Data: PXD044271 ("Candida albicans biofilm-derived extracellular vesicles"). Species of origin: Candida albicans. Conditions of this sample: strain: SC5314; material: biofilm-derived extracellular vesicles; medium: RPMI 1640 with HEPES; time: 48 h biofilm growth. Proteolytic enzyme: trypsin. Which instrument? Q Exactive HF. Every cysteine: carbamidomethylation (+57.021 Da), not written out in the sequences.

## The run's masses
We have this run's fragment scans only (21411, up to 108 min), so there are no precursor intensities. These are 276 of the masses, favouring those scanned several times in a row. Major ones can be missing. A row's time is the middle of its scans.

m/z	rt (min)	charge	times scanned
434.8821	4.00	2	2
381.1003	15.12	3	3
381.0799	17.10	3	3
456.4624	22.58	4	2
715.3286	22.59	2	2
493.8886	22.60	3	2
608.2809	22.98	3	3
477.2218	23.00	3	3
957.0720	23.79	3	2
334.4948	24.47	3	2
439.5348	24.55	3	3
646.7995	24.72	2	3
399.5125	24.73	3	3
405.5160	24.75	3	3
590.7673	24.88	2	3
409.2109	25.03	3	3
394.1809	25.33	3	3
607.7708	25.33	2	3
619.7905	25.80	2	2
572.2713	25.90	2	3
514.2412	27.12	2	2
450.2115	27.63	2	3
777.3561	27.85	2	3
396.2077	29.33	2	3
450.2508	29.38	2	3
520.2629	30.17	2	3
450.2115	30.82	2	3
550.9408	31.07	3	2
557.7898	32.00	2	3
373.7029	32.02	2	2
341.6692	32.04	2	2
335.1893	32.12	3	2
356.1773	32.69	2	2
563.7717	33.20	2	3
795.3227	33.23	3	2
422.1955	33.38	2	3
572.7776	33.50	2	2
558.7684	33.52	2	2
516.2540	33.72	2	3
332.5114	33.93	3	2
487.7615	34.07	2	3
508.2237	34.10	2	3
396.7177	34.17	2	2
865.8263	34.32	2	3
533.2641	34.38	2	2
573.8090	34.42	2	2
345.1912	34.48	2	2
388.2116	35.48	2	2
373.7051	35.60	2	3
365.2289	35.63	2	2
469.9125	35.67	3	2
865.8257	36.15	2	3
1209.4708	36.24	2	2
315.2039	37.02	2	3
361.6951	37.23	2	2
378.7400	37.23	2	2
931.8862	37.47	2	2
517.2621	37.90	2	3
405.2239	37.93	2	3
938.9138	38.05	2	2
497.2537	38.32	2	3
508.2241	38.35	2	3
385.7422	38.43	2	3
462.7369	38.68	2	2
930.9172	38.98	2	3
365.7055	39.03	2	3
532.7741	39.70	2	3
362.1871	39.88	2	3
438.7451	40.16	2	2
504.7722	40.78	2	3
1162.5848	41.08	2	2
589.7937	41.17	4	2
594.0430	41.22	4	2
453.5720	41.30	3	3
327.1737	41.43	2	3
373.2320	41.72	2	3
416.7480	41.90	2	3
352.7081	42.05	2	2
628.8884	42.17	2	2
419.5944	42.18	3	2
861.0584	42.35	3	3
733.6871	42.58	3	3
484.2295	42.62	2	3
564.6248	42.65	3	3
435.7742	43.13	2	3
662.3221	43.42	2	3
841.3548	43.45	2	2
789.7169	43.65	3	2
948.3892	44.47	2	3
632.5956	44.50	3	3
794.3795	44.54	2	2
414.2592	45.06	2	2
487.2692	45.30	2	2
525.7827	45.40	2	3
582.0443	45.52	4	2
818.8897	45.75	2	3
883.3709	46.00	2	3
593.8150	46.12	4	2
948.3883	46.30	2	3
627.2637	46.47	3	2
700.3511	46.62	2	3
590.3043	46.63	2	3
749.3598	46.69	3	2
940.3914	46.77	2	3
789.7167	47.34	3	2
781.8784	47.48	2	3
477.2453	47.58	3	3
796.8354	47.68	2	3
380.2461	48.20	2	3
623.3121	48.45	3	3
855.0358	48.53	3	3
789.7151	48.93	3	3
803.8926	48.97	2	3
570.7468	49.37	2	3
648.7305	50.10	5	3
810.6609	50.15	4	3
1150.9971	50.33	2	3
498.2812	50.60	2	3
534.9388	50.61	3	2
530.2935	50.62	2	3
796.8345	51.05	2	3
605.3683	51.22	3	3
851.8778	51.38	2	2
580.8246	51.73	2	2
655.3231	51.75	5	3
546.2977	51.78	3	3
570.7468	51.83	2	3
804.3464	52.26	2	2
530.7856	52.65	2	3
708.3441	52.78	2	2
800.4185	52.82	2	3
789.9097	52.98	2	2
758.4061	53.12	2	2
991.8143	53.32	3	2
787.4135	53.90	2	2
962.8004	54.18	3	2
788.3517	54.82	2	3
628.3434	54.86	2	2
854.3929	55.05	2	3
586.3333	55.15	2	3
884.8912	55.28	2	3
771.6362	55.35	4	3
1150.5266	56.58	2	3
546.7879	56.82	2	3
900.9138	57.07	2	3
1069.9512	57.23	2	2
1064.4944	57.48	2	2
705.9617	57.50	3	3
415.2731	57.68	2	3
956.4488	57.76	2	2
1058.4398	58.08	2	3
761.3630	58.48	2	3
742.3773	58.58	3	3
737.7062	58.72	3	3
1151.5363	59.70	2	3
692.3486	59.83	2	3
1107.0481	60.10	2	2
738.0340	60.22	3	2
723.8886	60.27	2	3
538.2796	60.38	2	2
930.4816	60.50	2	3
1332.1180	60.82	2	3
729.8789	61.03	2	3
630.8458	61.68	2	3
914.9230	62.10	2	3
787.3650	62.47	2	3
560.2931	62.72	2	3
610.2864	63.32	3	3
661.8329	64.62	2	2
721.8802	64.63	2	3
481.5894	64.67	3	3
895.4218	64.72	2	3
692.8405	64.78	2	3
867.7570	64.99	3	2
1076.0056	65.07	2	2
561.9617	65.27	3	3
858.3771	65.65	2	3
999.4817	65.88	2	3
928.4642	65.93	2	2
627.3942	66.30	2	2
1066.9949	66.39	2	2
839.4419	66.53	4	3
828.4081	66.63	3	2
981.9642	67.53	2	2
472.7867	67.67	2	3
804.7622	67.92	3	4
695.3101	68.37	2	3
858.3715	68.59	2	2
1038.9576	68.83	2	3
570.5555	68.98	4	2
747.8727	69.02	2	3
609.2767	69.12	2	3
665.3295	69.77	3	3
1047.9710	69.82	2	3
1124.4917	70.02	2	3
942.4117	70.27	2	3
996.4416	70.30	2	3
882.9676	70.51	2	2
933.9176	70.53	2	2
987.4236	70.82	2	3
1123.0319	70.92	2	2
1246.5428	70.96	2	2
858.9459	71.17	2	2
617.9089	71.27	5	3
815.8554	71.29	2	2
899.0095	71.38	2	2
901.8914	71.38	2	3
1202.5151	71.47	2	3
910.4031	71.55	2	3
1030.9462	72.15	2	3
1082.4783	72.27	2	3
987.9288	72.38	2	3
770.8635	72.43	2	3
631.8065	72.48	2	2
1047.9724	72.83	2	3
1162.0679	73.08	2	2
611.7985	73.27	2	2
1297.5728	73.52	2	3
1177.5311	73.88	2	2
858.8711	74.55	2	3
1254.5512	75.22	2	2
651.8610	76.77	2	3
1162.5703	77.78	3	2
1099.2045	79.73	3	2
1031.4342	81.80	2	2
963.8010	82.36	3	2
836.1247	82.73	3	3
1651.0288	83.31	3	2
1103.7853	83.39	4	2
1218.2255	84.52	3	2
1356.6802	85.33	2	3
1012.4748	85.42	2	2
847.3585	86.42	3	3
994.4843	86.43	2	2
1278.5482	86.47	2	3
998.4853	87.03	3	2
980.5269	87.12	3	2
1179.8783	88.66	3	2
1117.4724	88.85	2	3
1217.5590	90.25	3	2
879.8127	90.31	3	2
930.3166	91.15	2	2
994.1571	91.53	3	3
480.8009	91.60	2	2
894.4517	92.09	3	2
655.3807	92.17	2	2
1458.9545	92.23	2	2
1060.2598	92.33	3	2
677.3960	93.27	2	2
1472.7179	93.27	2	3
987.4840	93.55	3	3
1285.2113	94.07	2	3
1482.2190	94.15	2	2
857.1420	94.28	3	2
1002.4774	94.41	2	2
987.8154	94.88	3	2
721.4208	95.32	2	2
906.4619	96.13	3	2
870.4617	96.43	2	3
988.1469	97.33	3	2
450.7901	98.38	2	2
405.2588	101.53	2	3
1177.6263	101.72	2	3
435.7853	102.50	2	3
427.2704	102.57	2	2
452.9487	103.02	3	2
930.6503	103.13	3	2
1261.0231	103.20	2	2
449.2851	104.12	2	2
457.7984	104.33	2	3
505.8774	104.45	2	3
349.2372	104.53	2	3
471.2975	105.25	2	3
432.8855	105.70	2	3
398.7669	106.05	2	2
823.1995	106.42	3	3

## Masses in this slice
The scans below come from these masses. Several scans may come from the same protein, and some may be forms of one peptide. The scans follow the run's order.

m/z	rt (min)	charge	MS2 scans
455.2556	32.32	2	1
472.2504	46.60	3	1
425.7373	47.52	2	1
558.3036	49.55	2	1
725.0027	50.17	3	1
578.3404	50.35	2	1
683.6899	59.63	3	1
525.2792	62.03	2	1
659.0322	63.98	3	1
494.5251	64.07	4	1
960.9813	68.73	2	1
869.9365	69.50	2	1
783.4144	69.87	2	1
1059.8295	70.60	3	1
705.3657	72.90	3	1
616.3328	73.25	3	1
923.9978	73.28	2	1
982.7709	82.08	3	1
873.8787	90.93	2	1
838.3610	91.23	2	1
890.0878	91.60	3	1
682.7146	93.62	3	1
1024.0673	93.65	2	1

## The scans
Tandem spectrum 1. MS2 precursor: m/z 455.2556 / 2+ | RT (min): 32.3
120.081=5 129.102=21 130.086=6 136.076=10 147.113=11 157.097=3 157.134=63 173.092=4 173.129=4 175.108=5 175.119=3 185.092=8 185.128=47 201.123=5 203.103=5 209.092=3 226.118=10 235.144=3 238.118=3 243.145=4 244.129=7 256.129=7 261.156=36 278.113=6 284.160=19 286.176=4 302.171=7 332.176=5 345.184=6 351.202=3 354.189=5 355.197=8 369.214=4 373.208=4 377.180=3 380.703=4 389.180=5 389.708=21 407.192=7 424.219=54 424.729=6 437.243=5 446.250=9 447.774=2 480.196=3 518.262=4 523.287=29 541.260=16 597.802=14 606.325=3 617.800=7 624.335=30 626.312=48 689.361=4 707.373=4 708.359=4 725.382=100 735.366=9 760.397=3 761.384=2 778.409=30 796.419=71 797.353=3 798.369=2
Top hit: IATTVYNK
Assignment confidence: confident, 99%
Peak annotations:
m/z 147.113: y1
m/z 261.156: y2
m/z 424.219: y3
m/z 523.287: y4
m/z 624.335: y5
m/z 725.382: y6
m/z 796.419: y7
m/z 185.128: b2
m/z 286.176: b3
m/z 129.102: y1-H2O
m/z 130.086: y1-NH3
m/z 243.145: y2-H2O
m/z 244.129: y2-NH3
m/z 407.192: y3-NH3
m/z 606.325: y5-H2O
m/z 707.373: y6-H2O
m/z 708.359: y6-NH3
m/z 354.189: y6-H2O^2
m/z 778.409: y7-H2O
m/z 389.708: y7-H2O^2
m/z 369.214: b4-H2O
m/z 157.134: a2
m/z 446.250: precursor-H2O^2
m/z 173.092: int(AT)
m/z 173.129: int(TV-CO)
m/z 175.108: int(TT-CO)
m/z 185.092: int(TT-H2O)
m/z 201.123: int(TV)
m/z 203.103: int(TT)
m/z 278.113: int(YN)
m/z 284.160: int(TTV-H2O)
m/z 302.171: int(TTV)
m/z 373.208: int(ATTV)
m/z 377.180: int(VYN)
m/z 136.076: imm Y

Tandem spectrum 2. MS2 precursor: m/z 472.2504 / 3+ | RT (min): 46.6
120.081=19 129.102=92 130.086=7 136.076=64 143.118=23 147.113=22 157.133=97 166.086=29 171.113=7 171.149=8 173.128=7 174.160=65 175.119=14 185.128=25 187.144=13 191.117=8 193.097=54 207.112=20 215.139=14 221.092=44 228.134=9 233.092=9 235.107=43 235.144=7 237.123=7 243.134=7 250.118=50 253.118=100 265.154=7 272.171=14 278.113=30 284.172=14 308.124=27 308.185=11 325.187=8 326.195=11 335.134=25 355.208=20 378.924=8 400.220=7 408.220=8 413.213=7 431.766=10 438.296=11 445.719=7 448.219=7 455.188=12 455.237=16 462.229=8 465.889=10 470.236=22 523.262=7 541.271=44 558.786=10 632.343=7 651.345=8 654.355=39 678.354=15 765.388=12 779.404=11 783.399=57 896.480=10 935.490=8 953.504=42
Top hit: ALNYGIEIADAHK
Assignment confidence: confident, 99%
Peak annotations:
m/z 147.113: y1
m/z 284.172: y2
m/z 355.208: y3
m/z 470.236: y4
m/z 541.271: y5
m/z 654.355: y6
m/z 783.399: y7
m/z 896.480: y8
m/z 953.504: y9
m/z 558.786: y10^2
m/z 185.128: b2
m/z 462.229: b4
m/z 632.343: b6
m/z 129.102: y1-H2O
m/z 130.086: y1-NH3
m/z 523.262: y5-H2O
m/z 765.388: y7-H2O
m/z 935.490: y9-H2O
m/z 157.133: a2
m/z 335.134: int(NYG)
m/z 448.219: int(LNYG)
m/z 136.076: imm Y

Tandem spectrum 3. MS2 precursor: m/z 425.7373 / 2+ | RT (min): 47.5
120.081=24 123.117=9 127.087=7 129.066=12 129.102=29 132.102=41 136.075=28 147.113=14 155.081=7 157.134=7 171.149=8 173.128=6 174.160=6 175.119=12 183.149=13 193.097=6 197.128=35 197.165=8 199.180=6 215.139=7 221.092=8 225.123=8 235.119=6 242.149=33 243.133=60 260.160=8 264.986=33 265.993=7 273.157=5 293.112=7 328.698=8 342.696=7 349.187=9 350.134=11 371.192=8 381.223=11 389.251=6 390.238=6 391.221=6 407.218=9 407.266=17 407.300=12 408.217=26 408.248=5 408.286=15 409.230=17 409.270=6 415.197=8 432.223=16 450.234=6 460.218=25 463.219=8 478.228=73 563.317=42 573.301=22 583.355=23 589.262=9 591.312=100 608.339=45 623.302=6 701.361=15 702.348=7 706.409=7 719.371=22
Top hit: KGYEIQL
Assignment confidence: probable, 95%
Peak annotations:
m/z 132.102: y1
m/z 260.160: y2
m/z 349.187: b3
m/z 478.228: b4
m/z 591.312: b5
m/z 719.371: b6
m/z 242.149: y2-H2O
m/z 243.133: y2-NH3
m/z 460.218: b4-H2O
m/z 573.301: b5-H2O
m/z 701.361: b6-H2O
m/z 702.348: b6-NH3
m/z 450.234: a4
m/z 563.317: a5
m/z 350.134: int(GYE)
m/z 371.192: int(EIQ)
m/z 463.219: int(GYEI)
m/z 136.075: imm Y

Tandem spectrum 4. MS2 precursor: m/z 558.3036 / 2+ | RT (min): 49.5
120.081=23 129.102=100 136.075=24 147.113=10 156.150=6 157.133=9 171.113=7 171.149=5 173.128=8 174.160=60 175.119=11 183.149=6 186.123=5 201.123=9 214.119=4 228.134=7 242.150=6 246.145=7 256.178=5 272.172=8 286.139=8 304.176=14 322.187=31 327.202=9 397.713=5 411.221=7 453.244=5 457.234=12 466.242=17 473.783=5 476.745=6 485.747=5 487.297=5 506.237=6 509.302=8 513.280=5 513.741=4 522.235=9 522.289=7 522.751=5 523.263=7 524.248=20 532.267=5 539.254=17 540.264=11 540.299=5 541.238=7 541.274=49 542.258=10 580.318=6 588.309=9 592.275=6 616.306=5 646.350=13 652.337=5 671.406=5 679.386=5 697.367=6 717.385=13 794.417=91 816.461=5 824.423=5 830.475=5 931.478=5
Top hit: ALHPFEVFR
Assignment confidence: probable, 95%
Peak annotations:
m/z 175.119: y1
m/z 697.367: y5
m/z 931.478: y7
m/z 466.242: y7^2
m/z 322.187: b3
m/z 794.417: b7
m/z 397.713: b7^2
m/z 457.234: y7-H2O^2
m/z 304.176: b3-H2O
m/z 157.133: a2
m/z 120.081: imm F

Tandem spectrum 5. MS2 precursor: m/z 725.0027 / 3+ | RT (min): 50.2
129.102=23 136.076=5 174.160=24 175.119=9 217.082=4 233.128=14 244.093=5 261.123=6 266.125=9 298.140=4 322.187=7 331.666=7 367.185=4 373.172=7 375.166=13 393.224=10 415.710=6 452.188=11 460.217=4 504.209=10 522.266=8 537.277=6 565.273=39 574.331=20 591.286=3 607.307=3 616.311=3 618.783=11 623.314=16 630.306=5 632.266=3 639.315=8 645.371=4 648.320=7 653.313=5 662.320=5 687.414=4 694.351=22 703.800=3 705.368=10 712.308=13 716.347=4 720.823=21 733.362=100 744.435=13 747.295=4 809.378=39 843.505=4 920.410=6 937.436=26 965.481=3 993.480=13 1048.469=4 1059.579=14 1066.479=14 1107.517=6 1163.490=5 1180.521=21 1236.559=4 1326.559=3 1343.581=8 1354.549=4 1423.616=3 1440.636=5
Top hit: HQGELPAPYNEQDATEAFR
Assignment confidence: confident, 99%
Peak annotations:
m/z 175.119: y1
m/z 322.187: y2
m/z 393.224: y3
m/z 522.266: y4
m/z 623.314: y5
m/z 694.351: y6
m/z 809.378: y7
m/z 937.436: y8
m/z 1066.479: y9
m/z 1180.521: y10
m/z 1343.581: y11
m/z 1440.636: y12
m/z 720.823: y12^2
m/z 266.125: b2
m/z 452.188: b4
m/z 565.273: b5
m/z 662.320: b6
m/z 331.666: b6^2
m/z 733.362: b7
m/z 367.185: b7^2
m/z 415.710: b8^2
m/z 993.480: b9
m/z 1107.517: b10
m/z 1236.559: b11
m/z 618.783: b11^2
m/z 920.410: y8-NH3
m/z 460.217: y8-H2O^2
m/z 1048.469: y9-H2O
m/z 1163.490: y10-NH3
m/z 1326.559: y11-NH3
m/z 1423.616: y12-NH3
m/z 712.308: y12-NH3^2
m/z 537.277: a5
m/z 705.368: a7
m/z 965.481: a9
m/z 233.128: int(PY-CO)
m/z 244.093: int(NE)
m/z 261.123: int(PY)
m/z 373.172: int(ATEA)
m/z 375.166: int(PYN)
m/z 504.209: int(PYNE)
m/z 632.266: int(PYNEQ)
m/z 747.295: int(PYNEQD)
m/z 136.076: imm Y

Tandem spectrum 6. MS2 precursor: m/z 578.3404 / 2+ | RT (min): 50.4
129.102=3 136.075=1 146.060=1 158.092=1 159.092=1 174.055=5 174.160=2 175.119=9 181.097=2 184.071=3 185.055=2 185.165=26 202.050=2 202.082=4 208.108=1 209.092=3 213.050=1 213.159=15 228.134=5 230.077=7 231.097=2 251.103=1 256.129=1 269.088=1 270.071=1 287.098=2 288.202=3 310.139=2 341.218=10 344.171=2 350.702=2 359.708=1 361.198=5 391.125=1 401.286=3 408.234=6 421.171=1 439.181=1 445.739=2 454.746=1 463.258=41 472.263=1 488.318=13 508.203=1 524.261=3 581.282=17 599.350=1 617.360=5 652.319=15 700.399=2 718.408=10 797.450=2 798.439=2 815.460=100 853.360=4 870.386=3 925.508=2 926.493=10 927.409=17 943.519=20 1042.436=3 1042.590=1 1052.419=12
Top hit: LVQPTESLLR
Assignment confidence: confident, 99%
Peak annotations:
m/z 175.119: y1
m/z 288.202: y2
m/z 401.286: y3
m/z 488.318: y4
m/z 617.360: y5
m/z 718.408: y6
m/z 359.708: y6^2
m/z 815.460: y7
m/z 408.234: y7^2
m/z 943.519: y8
m/z 472.263: y8^2
m/z 1042.590: y9
m/z 213.159: b2
m/z 341.218: b3
m/z 158.092: y1-NH3
m/z 599.350: y5-H2O
m/z 700.399: y6-H2O
m/z 350.702: y6-H2O^2
m/z 797.450: y7-H2O
m/z 798.439: y7-NH3
m/z 925.508: y8-H2O
m/z 926.493: y8-NH3
m/z 463.258: y8-H2O^2
m/z 185.165: a2
m/z 228.134: int(VQ)
m/z 231.097: int(TE)

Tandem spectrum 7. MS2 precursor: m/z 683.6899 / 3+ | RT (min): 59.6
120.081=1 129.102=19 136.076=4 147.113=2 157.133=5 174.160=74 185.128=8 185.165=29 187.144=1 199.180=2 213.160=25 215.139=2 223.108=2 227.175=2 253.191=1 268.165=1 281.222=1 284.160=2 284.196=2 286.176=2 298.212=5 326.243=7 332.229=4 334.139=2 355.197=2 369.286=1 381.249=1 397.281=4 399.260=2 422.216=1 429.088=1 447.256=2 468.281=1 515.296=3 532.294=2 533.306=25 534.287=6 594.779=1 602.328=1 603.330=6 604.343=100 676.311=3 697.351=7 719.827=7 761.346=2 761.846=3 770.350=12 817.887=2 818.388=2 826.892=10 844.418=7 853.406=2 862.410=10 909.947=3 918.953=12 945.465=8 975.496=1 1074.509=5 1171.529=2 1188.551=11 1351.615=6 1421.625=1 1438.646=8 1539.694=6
Top hit: VLLALTSYNETFYSDGKK
Assignment confidence: confident, 99%
Peak annotations:
m/z 147.113: y1
m/z 332.229: y3
m/z 447.256: y4
m/z 534.287: y5
m/z 697.351: y6
m/z 844.418: y7
m/z 945.465: y8
m/z 1074.509: y9
m/z 1188.551: y10
m/z 594.779: y10^2
m/z 1351.615: y11
m/z 676.311: y11^2
m/z 1438.646: y12
m/z 719.827: y12^2
m/z 1539.694: y13
m/z 770.350: y13^2
m/z 826.892: y14^2
m/z 862.410: y15^2
m/z 918.953: y16^2
m/z 975.496: y17^2
m/z 213.160: b2
m/z 326.243: b3
m/z 397.281: b4
m/z 129.102: y1-H2O
m/z 1171.529: y10-NH3
m/z 1421.625: y12-NH3
m/z 761.346: y13-H2O^2
m/z 817.887: y14-H2O^2
m/z 853.406: y15-H2O^2
m/z 909.947: y16-H2O^2
m/z 185.165: a2
m/z 369.286: a4
m/z 157.133: int(LA-CO)
m/z 185.128: int(LA)
m/z 187.144: int(LT-CO)
m/z 199.180: int(LL-CO)
m/z 215.139: int(LT)
m/z 227.175: int(LL)
m/z 268.165: int(ALT-H2O)
m/z 286.176: int(ALT)
m/z 298.212: int(LLA)
m/z 399.260: int(LALT)
m/z 120.081: imm F
m/z 136.076: imm Y
m/z 761.846: y13-H2O^2 13C
m/z 818.388: y14-H2O^2 13C

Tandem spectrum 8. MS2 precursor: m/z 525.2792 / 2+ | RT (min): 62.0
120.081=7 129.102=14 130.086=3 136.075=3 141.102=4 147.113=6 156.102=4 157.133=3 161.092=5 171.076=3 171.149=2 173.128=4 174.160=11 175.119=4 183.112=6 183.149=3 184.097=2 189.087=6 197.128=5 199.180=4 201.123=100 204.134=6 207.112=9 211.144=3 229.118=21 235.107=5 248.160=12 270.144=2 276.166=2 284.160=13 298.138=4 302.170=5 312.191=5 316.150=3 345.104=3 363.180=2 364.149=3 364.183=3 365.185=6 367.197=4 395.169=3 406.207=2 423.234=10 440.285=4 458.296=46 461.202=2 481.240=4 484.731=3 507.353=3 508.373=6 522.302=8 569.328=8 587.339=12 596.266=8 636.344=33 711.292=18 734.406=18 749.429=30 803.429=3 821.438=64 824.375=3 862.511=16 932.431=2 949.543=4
Top hit: DLSFEPLTK
Assignment confidence: confident, 99%
Peak annotations:
m/z 147.113: y1
m/z 248.160: y2
m/z 458.296: y4
m/z 587.339: y5
m/z 734.406: y6
m/z 821.438: y7
m/z 229.118: b2
m/z 316.150: b3
m/z 129.102: y1-H2O
m/z 130.086: y1-NH3
m/z 440.285: y4-H2O
m/z 569.328: y5-H2O
m/z 803.429: y7-H2O
m/z 298.138: b3-H2O
m/z 201.123: a2
m/z 183.149: int(PL-CO)
m/z 207.112: int(SF-CO)
m/z 211.144: int(PL)
m/z 235.107: int(SF)
m/z 312.191: int(PLT)
m/z 364.149: int(SFE)
m/z 461.202: int(SFEP)
m/z 120.081: imm F

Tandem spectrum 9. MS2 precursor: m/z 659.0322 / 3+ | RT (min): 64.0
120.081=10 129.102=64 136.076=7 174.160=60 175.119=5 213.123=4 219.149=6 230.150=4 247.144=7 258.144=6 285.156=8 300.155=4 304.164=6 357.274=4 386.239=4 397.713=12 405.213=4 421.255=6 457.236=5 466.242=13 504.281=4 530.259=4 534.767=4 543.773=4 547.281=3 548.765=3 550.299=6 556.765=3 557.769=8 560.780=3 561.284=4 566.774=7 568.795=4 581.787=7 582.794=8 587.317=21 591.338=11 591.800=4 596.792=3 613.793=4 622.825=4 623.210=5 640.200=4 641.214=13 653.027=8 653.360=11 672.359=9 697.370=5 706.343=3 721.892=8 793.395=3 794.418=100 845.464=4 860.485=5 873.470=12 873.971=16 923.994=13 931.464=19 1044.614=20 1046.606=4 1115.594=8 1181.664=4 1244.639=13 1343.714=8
Against scan 4, this peptide measures about 859.48 Da heavier. Recurring here: that scan's y1, y5 and y7^2. Moved by the same mass: that scan's b3 to 1181.664 (b11 here).
Top hit: KTGVFVVEALHPFEVFR
Assignment confidence: confident, 99%
Peak annotations:
m/z 175.119: y1
m/z 421.255: y3
m/z 550.299: y4
m/z 697.370: y5
m/z 794.418: y6
m/z 397.713: y6^2
m/z 466.242: y7^2
m/z 1115.594: y9
m/z 1244.639: y10
m/z 622.825: y10^2
m/z 1343.714: y11
m/z 672.359: y11^2
m/z 721.892: y12^2
m/z 873.470: y15^2
m/z 923.994: y16^2
m/z 230.150: b2
m/z 386.239: b4
m/z 860.485: b8
m/z 1044.614: b10
m/z 1181.664: b11
m/z 591.338: b11^2
m/z 457.236: y7-H2O^2
m/z 213.123: b2-NH3
m/z 653.027: precursor-H2O^3
m/z 653.360: precursor-NH3^3
m/z 219.149: int(VF-CO)
m/z 247.144: int(VF)
m/z 258.144: int(TGV)
m/z 300.155: int(VEA)
m/z 304.164: int(GVF)
m/z 405.213: int(TGVF)
m/z 120.081: imm F
m/z 873.971: y15^2 13C

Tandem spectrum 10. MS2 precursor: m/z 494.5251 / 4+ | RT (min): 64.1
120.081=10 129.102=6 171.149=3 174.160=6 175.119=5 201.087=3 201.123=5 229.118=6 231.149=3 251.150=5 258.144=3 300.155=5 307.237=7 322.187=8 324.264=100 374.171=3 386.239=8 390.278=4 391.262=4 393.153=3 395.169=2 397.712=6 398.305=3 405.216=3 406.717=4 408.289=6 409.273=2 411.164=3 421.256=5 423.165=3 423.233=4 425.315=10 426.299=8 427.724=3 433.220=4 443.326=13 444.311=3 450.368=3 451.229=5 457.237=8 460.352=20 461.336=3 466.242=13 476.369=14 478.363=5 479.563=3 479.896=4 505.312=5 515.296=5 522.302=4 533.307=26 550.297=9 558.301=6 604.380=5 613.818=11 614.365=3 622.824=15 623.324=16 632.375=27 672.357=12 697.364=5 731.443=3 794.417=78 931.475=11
The same neutral mass as scan 9, in a different charge state and at about the same time. The peaks in common include that scan's y3, y4, y5, y6, y6^2, y7^2, y10^2 and y11^2.
Top hit: KTGVFVVEALHPFEVFR
Assignment confidence: confident, 99%
Peak annotations:
m/z 175.119: y1
m/z 322.187: y2
m/z 421.256: y3
m/z 550.297: y4
m/z 697.364: y5
m/z 794.417: y6
m/z 397.712: y6^2
m/z 931.475: y7
m/z 466.242: y7^2
m/z 558.301: y9^2
m/z 622.824: y10^2
m/z 672.357: y11^2
m/z 386.239: b4
m/z 533.307: b5
m/z 632.375: b6
m/z 731.443: b7
m/z 457.237: y7-H2O^2
m/z 613.818: y10-H2O^2
m/z 515.296: b5-H2O
m/z 614.365: b6-H2O
m/z 505.312: a5
m/z 604.380: a6
m/z 201.087: int(EA)
m/z 201.123: int(VE-CO)
m/z 229.118: int(VE)
m/z 251.150: int(LH)
m/z 258.144: int(TGV)
m/z 300.155: int(VEA)
m/z 374.171: int(PFE)
m/z 451.229: int(EALH)
m/z 120.081: imm F
m/z 623.324: y10^2 13C

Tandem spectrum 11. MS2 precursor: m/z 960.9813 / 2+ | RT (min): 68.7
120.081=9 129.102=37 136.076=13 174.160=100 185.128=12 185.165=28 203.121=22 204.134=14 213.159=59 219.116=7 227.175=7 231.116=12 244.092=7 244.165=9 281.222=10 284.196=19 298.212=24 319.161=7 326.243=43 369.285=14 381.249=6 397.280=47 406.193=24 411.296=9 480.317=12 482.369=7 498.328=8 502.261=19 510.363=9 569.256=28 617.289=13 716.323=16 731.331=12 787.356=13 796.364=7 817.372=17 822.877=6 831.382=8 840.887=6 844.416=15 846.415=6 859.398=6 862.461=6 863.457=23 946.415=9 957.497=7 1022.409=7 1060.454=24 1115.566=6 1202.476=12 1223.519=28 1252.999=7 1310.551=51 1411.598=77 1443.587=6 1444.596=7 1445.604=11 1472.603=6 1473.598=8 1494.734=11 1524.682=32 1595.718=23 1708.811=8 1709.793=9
Relative to scan 7, the neutral mass is about 128.10 Da lighter. Recurring here: scan 7's b2, b3 and b4. Shifted by that mass: scan 7's y3 to 204.134 (y2 here), y4 to 319.161 (y3 here), y5 to 406.193 (y4 here), y6 to 569.256 (y5 here), y7 to 716.323 (y6 here).
Top hit: VLLALTSYNETFYSDGK
Assignment confidence: confident, 99%
Peak annotations:
m/z 204.134: y2
m/z 319.161: y3
m/z 406.193: y4
m/z 569.256: y5
m/z 716.323: y6
m/z 817.372: y7
m/z 946.415: y8
m/z 1060.454: y9
m/z 1223.519: y10
m/z 1310.551: y11
m/z 1411.598: y12
m/z 1524.682: y13
m/z 1595.718: y14
m/z 1708.811: y15
m/z 213.159: b2
m/z 326.243: b3
m/z 397.280: b4
m/z 510.363: b5
m/z 129.102: y1-H2O
m/z 185.165: a2
m/z 369.285: a4
m/z 482.369: a5
m/z 185.128: int(LA)
m/z 227.175: int(LL)
m/z 244.092: int(NE)
m/z 298.212: int(LLA)
m/z 411.296: int(LLAL)
m/z 120.081: imm F
m/z 136.076: imm Y

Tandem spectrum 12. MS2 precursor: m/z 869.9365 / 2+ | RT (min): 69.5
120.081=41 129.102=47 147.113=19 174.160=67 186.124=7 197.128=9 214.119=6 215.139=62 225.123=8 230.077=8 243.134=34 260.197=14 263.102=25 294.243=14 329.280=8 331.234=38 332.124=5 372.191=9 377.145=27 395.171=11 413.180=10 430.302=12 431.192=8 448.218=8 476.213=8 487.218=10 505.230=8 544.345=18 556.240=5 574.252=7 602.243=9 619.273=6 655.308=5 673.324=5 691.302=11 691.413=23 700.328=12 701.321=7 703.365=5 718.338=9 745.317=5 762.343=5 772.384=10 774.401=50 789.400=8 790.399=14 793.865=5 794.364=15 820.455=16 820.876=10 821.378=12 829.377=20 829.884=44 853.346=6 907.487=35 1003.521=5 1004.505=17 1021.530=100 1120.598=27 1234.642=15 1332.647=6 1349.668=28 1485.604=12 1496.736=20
Top hit: EIFDNVNSEFNVALK
Assignment confidence: confident, 99%
Peak annotations:
m/z 147.113: y1
m/z 260.197: y2
m/z 331.234: y3
m/z 430.302: y4
m/z 544.345: y5
m/z 691.413: y6
m/z 820.455: y7
m/z 907.487: y8
m/z 1021.530: y9
m/z 1120.598: y10
m/z 1234.642: y11
m/z 1349.668: y12
m/z 1496.736: y13
m/z 243.134: b2
m/z 505.230: b4
m/z 619.273: b5
m/z 718.338: b6
m/z 129.102: y1-H2O
m/z 1003.521: y9-H2O
m/z 1004.505: y9-NH3
m/z 1332.647: y12-NH3
m/z 225.123: b2-H2O
m/z 372.191: b3-H2O
m/z 487.218: b4-H2O
m/z 602.243: b5-NH3
m/z 700.328: b6-H2O
m/z 215.139: a2
m/z 186.124: int(NV-CO)
m/z 214.119: int(NV)
m/z 230.077: int(DN)
m/z 263.102: int(FD)
m/z 377.145: int(FDN)
m/z 476.213: int(FDNV)
m/z 120.081: imm F

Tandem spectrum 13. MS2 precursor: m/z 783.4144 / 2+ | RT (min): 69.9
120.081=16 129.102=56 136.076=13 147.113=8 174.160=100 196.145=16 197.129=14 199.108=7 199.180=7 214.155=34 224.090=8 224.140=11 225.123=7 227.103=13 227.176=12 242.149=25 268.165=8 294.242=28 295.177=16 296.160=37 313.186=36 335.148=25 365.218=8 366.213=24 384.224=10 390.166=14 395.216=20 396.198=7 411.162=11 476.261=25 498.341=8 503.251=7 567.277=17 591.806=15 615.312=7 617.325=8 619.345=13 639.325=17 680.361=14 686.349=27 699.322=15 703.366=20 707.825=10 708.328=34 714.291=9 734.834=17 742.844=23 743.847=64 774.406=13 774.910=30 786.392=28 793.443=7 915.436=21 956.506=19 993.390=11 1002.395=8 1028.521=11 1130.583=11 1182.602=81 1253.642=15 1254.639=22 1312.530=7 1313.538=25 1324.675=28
Top hit: QLAAPEYLISDFAK
Assignment confidence: confident, 99%
Peak annotations:
m/z 147.113: y1
m/z 365.218: y3
m/z 567.277: y5
m/z 680.361: y6
m/z 793.443: y7
m/z 956.506: y8
m/z 1182.602: y10
m/z 591.806: y10^2
m/z 1253.642: y11
m/z 1324.675: y12
m/z 242.149: b2
m/z 313.186: b3
m/z 384.224: b4
m/z 129.102: y1-H2O
m/z 224.140: b2-H2O
m/z 225.123: b2-NH3
m/z 295.177: b3-H2O
m/z 296.160: b3-NH3
m/z 366.213: b4-H2O
m/z 214.155: a2
m/z 774.406: precursor-H2O^2
m/z 390.166: int(PEY)
m/z 503.251: int(PEYL)
m/z 703.366: int(PEYLIS)
m/z 120.081: imm F
m/z 136.076: imm Y
m/z 1254.639: y11 13C
Probable co-eluting peptide: DQYKDDDRDFEVGCDGSVIEFYPGFR (4+, m/z 783.09): y4 476.261, y5 639.325, y6 786.392, y7 915.436, y8 1028.521

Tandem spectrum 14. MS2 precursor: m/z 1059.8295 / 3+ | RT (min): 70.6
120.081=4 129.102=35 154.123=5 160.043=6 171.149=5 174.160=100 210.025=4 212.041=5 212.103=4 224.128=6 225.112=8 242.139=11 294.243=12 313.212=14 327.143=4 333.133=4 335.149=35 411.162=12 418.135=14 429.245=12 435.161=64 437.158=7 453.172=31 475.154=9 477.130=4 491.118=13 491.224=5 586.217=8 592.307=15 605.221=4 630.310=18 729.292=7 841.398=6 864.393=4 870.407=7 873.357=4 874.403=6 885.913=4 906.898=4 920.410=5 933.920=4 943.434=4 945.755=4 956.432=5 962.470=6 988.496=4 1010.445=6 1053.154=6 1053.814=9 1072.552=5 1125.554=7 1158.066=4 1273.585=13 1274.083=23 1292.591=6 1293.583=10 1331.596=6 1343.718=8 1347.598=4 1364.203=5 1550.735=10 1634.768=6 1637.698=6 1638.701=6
Top hit: KASDLDPNDYDIFFGSAGHGTLFDYPNAK isolated at M+2
Assignment confidence: probable, 90%
Peak annotations:
m/z 429.245: y4
m/z 592.307: y5
m/z 1125.554: y10
m/z 1273.585: y23^2
m/z 630.310: b6
m/z 841.398: b8
m/z 956.432: b9
m/z 1347.598: b12
m/z 1292.591: b24^2
m/z 129.102: y1-H2O
m/z 962.470: y18-H2O^2
m/z 920.410: b17-NH3^2
m/z 1053.154: precursor-H2O^3
m/z 120.081: imm F
m/z 1274.083: y23^2 13C

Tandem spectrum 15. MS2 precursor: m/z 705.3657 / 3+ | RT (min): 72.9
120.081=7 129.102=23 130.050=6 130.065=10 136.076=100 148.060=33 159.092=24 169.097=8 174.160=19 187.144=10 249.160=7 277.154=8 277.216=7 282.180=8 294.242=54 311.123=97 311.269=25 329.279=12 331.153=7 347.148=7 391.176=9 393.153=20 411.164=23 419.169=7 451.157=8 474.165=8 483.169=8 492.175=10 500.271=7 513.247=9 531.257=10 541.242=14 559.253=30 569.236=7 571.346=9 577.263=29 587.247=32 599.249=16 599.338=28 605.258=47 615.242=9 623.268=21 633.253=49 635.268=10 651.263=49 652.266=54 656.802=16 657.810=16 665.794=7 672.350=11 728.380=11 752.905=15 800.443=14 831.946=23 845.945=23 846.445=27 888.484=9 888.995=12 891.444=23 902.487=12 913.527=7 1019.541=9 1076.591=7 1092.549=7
Top hit: KEELVEYKPALFGWIYE
Assignment confidence: confident, 99%
Peak annotations:
m/z 148.060: y1
m/z 311.123: y2
m/z 500.271: b4
m/z 599.338: b5
m/z 728.380: b6
m/z 891.444: b7
m/z 1019.541: b8
m/z 752.905: b13^2
m/z 845.945: b14^2
m/z 902.487: b15^2
m/z 130.050: y1-H2O
m/z 571.346: a5
m/z 282.180: int(PAL)
m/z 391.176: int(FGW)
m/z 672.350: int(PALFGW)
m/z 120.081: imm F
m/z 136.076: imm Y
m/z 159.092: imm W
m/z 846.445: b14^2 13C

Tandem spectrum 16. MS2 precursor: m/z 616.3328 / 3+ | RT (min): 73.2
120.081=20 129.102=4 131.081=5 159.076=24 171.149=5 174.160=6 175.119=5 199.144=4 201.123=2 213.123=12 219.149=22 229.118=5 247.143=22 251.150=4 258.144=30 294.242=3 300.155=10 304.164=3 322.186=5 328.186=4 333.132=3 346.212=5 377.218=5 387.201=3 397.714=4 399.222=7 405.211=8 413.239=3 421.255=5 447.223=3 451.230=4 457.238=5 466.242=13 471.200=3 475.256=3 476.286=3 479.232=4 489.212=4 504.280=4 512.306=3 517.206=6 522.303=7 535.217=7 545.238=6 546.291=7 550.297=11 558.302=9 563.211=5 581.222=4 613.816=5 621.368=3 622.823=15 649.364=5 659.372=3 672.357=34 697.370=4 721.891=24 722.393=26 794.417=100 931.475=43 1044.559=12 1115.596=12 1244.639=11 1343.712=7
Compared with scan 10, the neutral mass is about 128.09 Da lighter. Shared peaks include scan 10's y5, y6, y6^2, y7, y7^2, y9^2, y10^2 and y11^2. Shifted by that mass: scan 10's b4 to 258.144 (b3 here), b5 to 405.211 (b4 here), b6 to 504.280 (b5 here).
Top hit: TGVFVVEALHPFEVFR
Assignment confidence: confident, 99%
Peak annotations:
m/z 175.119: y1
m/z 322.186: y2
m/z 421.255: y3
m/z 550.297: y4
m/z 697.370: y5
m/z 794.417: y6
m/z 397.714: y6^2
m/z 931.475: y7
m/z 466.242: y7^2
m/z 1044.559: y8
m/z 1115.596: y9
m/z 558.302: y9^2
m/z 1244.639: y10
m/z 622.823: y10^2
m/z 1343.712: y11
m/z 672.357: y11^2
m/z 721.891: y12^2
m/z 159.076: b2
m/z 258.144: b3
m/z 405.211: b4
m/z 504.280: b5
m/z 457.238: y7-H2O^2
m/z 613.816: y10-H2O^2
m/z 387.201: b4-H2O
m/z 131.081: a2
m/z 377.218: a4
m/z 476.286: a5
m/z 171.149: int(VV-CO)
m/z 199.144: int(VV)
m/z 201.123: int(VE-CO)
m/z 219.149: int(VF-CO)
m/z 229.118: int(VE)
m/z 247.143: int(VF)
m/z 251.150: int(LH)
m/z 300.155: int(VEA)
m/z 304.164: int(GVF)
m/z 328.186: int(VVE)
m/z 346.212: int(VFV)
m/z 399.222: int(VVEA)
m/z 413.239: int(VEAL)
m/z 451.230: int(EALH)
m/z 475.256: int(FVVE)
m/z 120.081: imm F
m/z 722.393: y12^2 13C

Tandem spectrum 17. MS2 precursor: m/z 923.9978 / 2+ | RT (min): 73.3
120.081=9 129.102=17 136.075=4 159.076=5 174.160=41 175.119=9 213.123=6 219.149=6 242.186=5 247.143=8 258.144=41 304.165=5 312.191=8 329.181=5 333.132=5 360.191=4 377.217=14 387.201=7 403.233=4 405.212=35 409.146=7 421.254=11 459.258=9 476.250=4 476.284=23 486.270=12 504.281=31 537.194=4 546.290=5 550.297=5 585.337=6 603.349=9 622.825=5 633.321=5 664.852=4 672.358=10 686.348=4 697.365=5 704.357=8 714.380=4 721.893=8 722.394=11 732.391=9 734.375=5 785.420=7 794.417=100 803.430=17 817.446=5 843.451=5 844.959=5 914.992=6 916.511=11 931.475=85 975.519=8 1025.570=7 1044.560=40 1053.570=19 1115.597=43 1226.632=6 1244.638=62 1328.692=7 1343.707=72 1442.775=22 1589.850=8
The same neutral mass as scan 16, at another charge and at about the same time. Shared peaks include that scan's y7, y8, y9, y10, y10^2, y11, y11^2 and y12^2.
Top hit: TGVFVVEALHPFEVFR
Assignment confidence: confident, 99%
Peak annotations:
m/z 175.119: y1
m/z 421.254: y3
m/z 550.297: y4
m/z 697.365: y5
m/z 794.417: y6
m/z 931.475: y7
m/z 1044.560: y8
m/z 1115.597: y9
m/z 1244.638: y10
m/z 622.825: y10^2
m/z 1343.707: y11
m/z 672.358: y11^2
m/z 1442.775: y12
m/z 721.893: y12^2
m/z 1589.850: y13
m/z 844.959: y14^2
m/z 159.076: b2
m/z 258.144: b3
m/z 405.212: b4
m/z 504.281: b5
m/z 603.349: b6
m/z 732.391: b7
m/z 803.430: b8
m/z 916.511: b9
m/z 1053.570: b10
m/z 1226.632: y10-H2O
m/z 387.201: b4-H2O
m/z 486.270: b5-H2O
m/z 585.337: b6-H2O
m/z 714.380: b7-H2O
m/z 785.420: b8-H2O
m/z 377.217: a4
m/z 476.284: a5
m/z 1025.570: a10
m/z 914.992: precursor-H2O^2
m/z 219.149: int(VF-CO)
m/z 247.143: int(VF)
m/z 304.165: int(GVF)
m/z 403.233: int(GVFV)
m/z 120.081: imm F
m/z 722.394: y12^2 13C

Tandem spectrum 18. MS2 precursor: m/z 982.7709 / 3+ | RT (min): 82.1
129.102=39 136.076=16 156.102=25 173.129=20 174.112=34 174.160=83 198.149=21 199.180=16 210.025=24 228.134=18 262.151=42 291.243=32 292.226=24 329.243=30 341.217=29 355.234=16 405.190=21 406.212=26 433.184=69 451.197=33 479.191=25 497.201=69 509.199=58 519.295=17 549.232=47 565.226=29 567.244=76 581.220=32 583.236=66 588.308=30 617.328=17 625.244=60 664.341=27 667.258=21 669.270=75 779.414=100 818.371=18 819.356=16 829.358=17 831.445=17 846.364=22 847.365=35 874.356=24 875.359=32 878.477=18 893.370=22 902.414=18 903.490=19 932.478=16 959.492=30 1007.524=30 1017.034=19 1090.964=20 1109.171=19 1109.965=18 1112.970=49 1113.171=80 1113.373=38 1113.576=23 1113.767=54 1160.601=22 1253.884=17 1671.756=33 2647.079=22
Top hit: NLIFEICCDDEEGEDVEVPYICVK isolated at M+1
Assignment confidence: probable, 90%
Peak annotations:
m/z 406.212: y3
m/z 519.295: y4
m/z 779.414: y6
m/z 878.477: y7
m/z 1007.524: y8
m/z 228.134: b2
m/z 341.217: b3
m/z 617.328: b5
m/z 129.102: y1-H2O
m/z 136.076: imm Y

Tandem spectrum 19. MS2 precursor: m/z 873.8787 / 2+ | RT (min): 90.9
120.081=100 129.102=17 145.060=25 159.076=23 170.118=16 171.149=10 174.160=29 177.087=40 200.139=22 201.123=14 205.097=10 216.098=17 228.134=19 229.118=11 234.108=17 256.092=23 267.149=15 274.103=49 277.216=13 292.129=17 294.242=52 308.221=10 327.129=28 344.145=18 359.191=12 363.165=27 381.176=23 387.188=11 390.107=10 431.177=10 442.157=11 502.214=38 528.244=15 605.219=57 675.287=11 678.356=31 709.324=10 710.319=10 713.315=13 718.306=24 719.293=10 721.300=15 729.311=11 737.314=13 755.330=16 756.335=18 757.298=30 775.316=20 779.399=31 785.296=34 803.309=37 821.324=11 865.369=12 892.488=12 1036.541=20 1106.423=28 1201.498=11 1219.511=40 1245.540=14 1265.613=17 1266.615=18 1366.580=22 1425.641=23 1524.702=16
Top hit: ASDLDPNDYDIFFGSA
Assignment confidence: confident, 99%
Peak annotations:
m/z 177.087: y2
m/z 234.108: y3
m/z 381.176: y4
m/z 528.244: y5
m/z 1245.540: y11
m/z 159.076: b2
m/z 274.103: b3
m/z 387.188: b4
m/z 502.214: b5
m/z 713.315: b7
m/z 1106.423: b10
m/z 1219.511: b11
m/z 1366.580: b12
m/z 216.098: y3-H2O
m/z 363.165: y4-H2O
m/z 256.092: b3-H2O
m/z 1201.498: b11-H2O
m/z 359.191: a4
m/z 865.369: precursor-NH3^2
m/z 292.129: int(FGS)
m/z 327.129: int(DPN)
m/z 344.145: int(DLD)
m/z 431.177: int(SDLD)
m/z 442.157: int(DPND)
m/z 605.219: int(PNDYD)
m/z 718.306: int(PNDYDI)
m/z 120.081: imm F

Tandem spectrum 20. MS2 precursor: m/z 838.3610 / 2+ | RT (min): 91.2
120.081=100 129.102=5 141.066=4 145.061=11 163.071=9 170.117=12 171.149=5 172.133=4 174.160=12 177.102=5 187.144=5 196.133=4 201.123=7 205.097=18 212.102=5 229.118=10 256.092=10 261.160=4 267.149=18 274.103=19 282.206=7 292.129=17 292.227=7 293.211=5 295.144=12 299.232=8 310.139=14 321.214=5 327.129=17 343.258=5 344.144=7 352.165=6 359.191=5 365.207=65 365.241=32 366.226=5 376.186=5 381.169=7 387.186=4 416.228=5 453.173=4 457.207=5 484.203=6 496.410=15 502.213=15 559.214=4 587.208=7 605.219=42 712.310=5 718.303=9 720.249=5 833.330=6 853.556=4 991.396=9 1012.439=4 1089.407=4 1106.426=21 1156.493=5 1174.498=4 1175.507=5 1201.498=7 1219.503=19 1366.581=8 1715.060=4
Relative to scan 19, this peptide measures about 71.04 Da lighter. Recurring here: scan 19's b3, b4, b5, b10, b11 and b12. Shifted by that mass: that scan's y3 to 163.071 (y2 here), y4 to 310.139 (y3 here), y5 to 457.207 (y4 here), y11 to 1174.498 (y10 here).
Top hit: ASDLDPNDYDIFFGS
Assignment confidence: confident, 99%
Peak annotations:
m/z 163.071: y2
m/z 310.139: y3
m/z 457.207: y4
m/z 1174.498: y10
m/z 274.103: b3
m/z 387.186: b4
m/z 502.213: b5
m/z 991.396: b9
m/z 1106.426: b10
m/z 1219.503: b11
m/z 1366.581: b12
m/z 145.061: y2-H2O
m/z 292.129: y3-H2O
m/z 1156.493: y10-H2O
m/z 141.066: b2-H2O
m/z 256.092: b3-H2O
m/z 484.203: b5-H2O
m/z 1089.407: b10-NH3
m/z 1201.498: b11-H2O
m/z 359.191: a4
m/z 177.102: int(FG-CO)
m/z 201.123: int(DL-CO)
m/z 205.097: int(FG)
m/z 212.102: int(PN)
m/z 229.118: int(DL)
m/z 261.160: int(IF)
m/z 267.149: int(FF-CO)
m/z 295.144: int(FF)
m/z 327.129: int(DPN)
m/z 344.144: int(DLD)
m/z 352.165: int(FFG)
m/z 376.186: int(DIF)
m/z 605.219: int(PNDYD)
m/z 718.303: int(PNDYDI)
m/z 120.081: imm F
m/z 1175.507: y10 13C

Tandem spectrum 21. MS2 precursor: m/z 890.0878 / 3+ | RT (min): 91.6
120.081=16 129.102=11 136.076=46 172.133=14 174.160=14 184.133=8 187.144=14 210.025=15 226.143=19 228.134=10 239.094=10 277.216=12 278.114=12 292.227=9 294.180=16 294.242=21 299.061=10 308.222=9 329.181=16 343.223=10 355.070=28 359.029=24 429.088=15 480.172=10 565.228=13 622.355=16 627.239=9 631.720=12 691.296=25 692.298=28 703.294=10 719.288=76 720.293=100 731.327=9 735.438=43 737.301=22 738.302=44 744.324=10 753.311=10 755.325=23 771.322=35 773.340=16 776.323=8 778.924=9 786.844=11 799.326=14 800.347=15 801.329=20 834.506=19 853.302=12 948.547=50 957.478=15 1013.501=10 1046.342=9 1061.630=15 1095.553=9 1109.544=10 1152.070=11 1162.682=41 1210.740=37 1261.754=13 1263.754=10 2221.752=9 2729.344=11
Top hit: unassigned

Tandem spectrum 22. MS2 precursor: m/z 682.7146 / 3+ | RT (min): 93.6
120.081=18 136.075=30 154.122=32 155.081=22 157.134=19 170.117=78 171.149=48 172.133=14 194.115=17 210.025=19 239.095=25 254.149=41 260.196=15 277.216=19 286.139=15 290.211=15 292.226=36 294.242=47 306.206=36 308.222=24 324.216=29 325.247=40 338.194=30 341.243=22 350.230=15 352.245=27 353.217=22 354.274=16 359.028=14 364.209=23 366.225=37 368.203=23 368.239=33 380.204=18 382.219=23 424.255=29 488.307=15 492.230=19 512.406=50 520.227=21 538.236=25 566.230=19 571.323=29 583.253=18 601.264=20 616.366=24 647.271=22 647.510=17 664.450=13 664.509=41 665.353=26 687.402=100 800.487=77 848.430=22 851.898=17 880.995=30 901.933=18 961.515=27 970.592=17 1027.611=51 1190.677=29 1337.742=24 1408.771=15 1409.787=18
Top hit: GDIPGVVAFYGGLIAQEVLK
Assignment confidence: confident, 99%
Peak annotations:
m/z 260.196: y2
m/z 488.307: y4
m/z 616.366: y5
m/z 687.402: y6
m/z 800.487: y7
m/z 970.592: y9
m/z 1027.611: y10
m/z 1190.677: y11
m/z 1337.742: y12
m/z 1408.771: y13
m/z 880.995: y17^2
m/z 286.139: b3
m/z 254.149: int(PGV)
m/z 353.217: int(PGVV)
m/z 424.255: int(PGVVA)
m/z 571.323: int(PGVVAF)
m/z 120.081: imm F
m/z 136.075: imm Y

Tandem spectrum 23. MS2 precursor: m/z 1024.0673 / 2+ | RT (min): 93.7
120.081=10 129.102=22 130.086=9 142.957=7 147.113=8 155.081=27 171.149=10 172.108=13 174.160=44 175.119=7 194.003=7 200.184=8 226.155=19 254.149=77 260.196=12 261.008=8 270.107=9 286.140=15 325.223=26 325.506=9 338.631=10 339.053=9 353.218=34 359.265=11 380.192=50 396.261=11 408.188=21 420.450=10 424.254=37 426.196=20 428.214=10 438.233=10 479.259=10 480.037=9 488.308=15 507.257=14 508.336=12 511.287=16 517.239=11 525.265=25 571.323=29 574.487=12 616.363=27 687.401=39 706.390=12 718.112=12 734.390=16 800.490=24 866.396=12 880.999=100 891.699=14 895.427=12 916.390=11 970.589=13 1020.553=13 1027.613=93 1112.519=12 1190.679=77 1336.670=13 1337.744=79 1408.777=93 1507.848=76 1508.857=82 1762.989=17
Top hit: GDIPGVVAFYGGLIAQEVLK isolated at M+1
Assignment confidence: confident, 99%
Peak annotations:
m/z 147.113: y1
m/z 260.196: y2
m/z 359.265: y3
m/z 488.308: y4
m/z 616.363: y5
m/z 687.401: y6
m/z 800.490: y7
m/z 970.589: y9
m/z 1027.613: y10
m/z 1190.679: y11
m/z 1337.744: y12
m/z 1408.777: y13
m/z 1507.848: y14
m/z 880.999: y17^2
m/z 286.140: b3
m/z 129.102: y1-H2O
m/z 130.086: y1-NH3
m/z 155.081: int(PG)
m/z 254.149: int(PGV)
m/z 353.218: int(PGVV)
m/z 424.254: int(PGVVA)
m/z 428.214: int(AQEV)
m/z 571.323: int(PGVVAF)
m/z 120.081: imm F
m/z 1508.857: y14 13C

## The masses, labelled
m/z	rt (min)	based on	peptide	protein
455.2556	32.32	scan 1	IATTVYNK	a variant or close relative of GLX3
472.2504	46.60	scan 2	ALNYGIEIADAHK	UBA1
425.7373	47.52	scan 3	KGYEIQL	GLX3
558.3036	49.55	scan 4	ALHPFEVFR	GLX3
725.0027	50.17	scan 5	HQGELPAPYNEQDATEAFR	UBA1
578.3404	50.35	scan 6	LVQPTESLLR	YNK1
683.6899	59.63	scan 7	VLLALTSYNETFYSDGKK	GLX3
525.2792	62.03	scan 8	DLSFEPLTK	UBA1
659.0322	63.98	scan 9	KTGVFVVEALHPFEVFR	GLX3
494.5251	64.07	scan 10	KTGVFVVEALHPFEVFR	GLX3
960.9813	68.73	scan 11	VLLALTSYNETFYSDGK	GLX3
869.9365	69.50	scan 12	EIFDNVNSEFNVALK	GLX3
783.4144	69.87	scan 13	QLAAPEYLISDFAK	UBA1
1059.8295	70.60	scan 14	KASDLDPNDYDIFFGSAGHGTLFDYPNAK isolated at M+2	GLX3
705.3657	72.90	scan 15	KEELVEYKPALFGWIYE	YNK1
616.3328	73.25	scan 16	TGVFVVEALHPFEVFR	GLX3
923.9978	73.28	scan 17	TGVFVVEALHPFEVFR	GLX3
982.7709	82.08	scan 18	NLIFEICCDDEEGEDVEVPYICVK isolated at M+1	UBA1
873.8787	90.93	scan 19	ASDLDPNDYDIFFGSA	GLX3
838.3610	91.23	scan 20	ASDLDPNDYDIFFGS	GLX3
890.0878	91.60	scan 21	not assigned	-
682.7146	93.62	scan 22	GDIPGVVAFYGGLIAQEVLK	UBA1
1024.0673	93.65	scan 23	GDIPGVVAFYGGLIAQEVLK isolated at M+1	UBA1

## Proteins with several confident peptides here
- Scans 1, 3, 4, 7, 9, 10, 11, 12, 14, 16, 17, 19 and 20: 11 peptides of Glyoxalase 3 (GLX3, Q5AF03) or of its close relatives.
- Scans 2, 5, 8, 13, 18, 22 and 23: 6 peptides of Ubiquitin-activating enzyme E1 1 (UBA1, A0A1D8PKJ3). These scans cover residues 262-284, 305-323, 355-374, 839-851 and 997-1020 of its 1021 residues.
- Scans 6 and 15: 2 peptides of Nucleoside diphosphate kinase (YNK1, Q5AG68). These scans cover residues 39-48 and 135-151 of its 151 residues.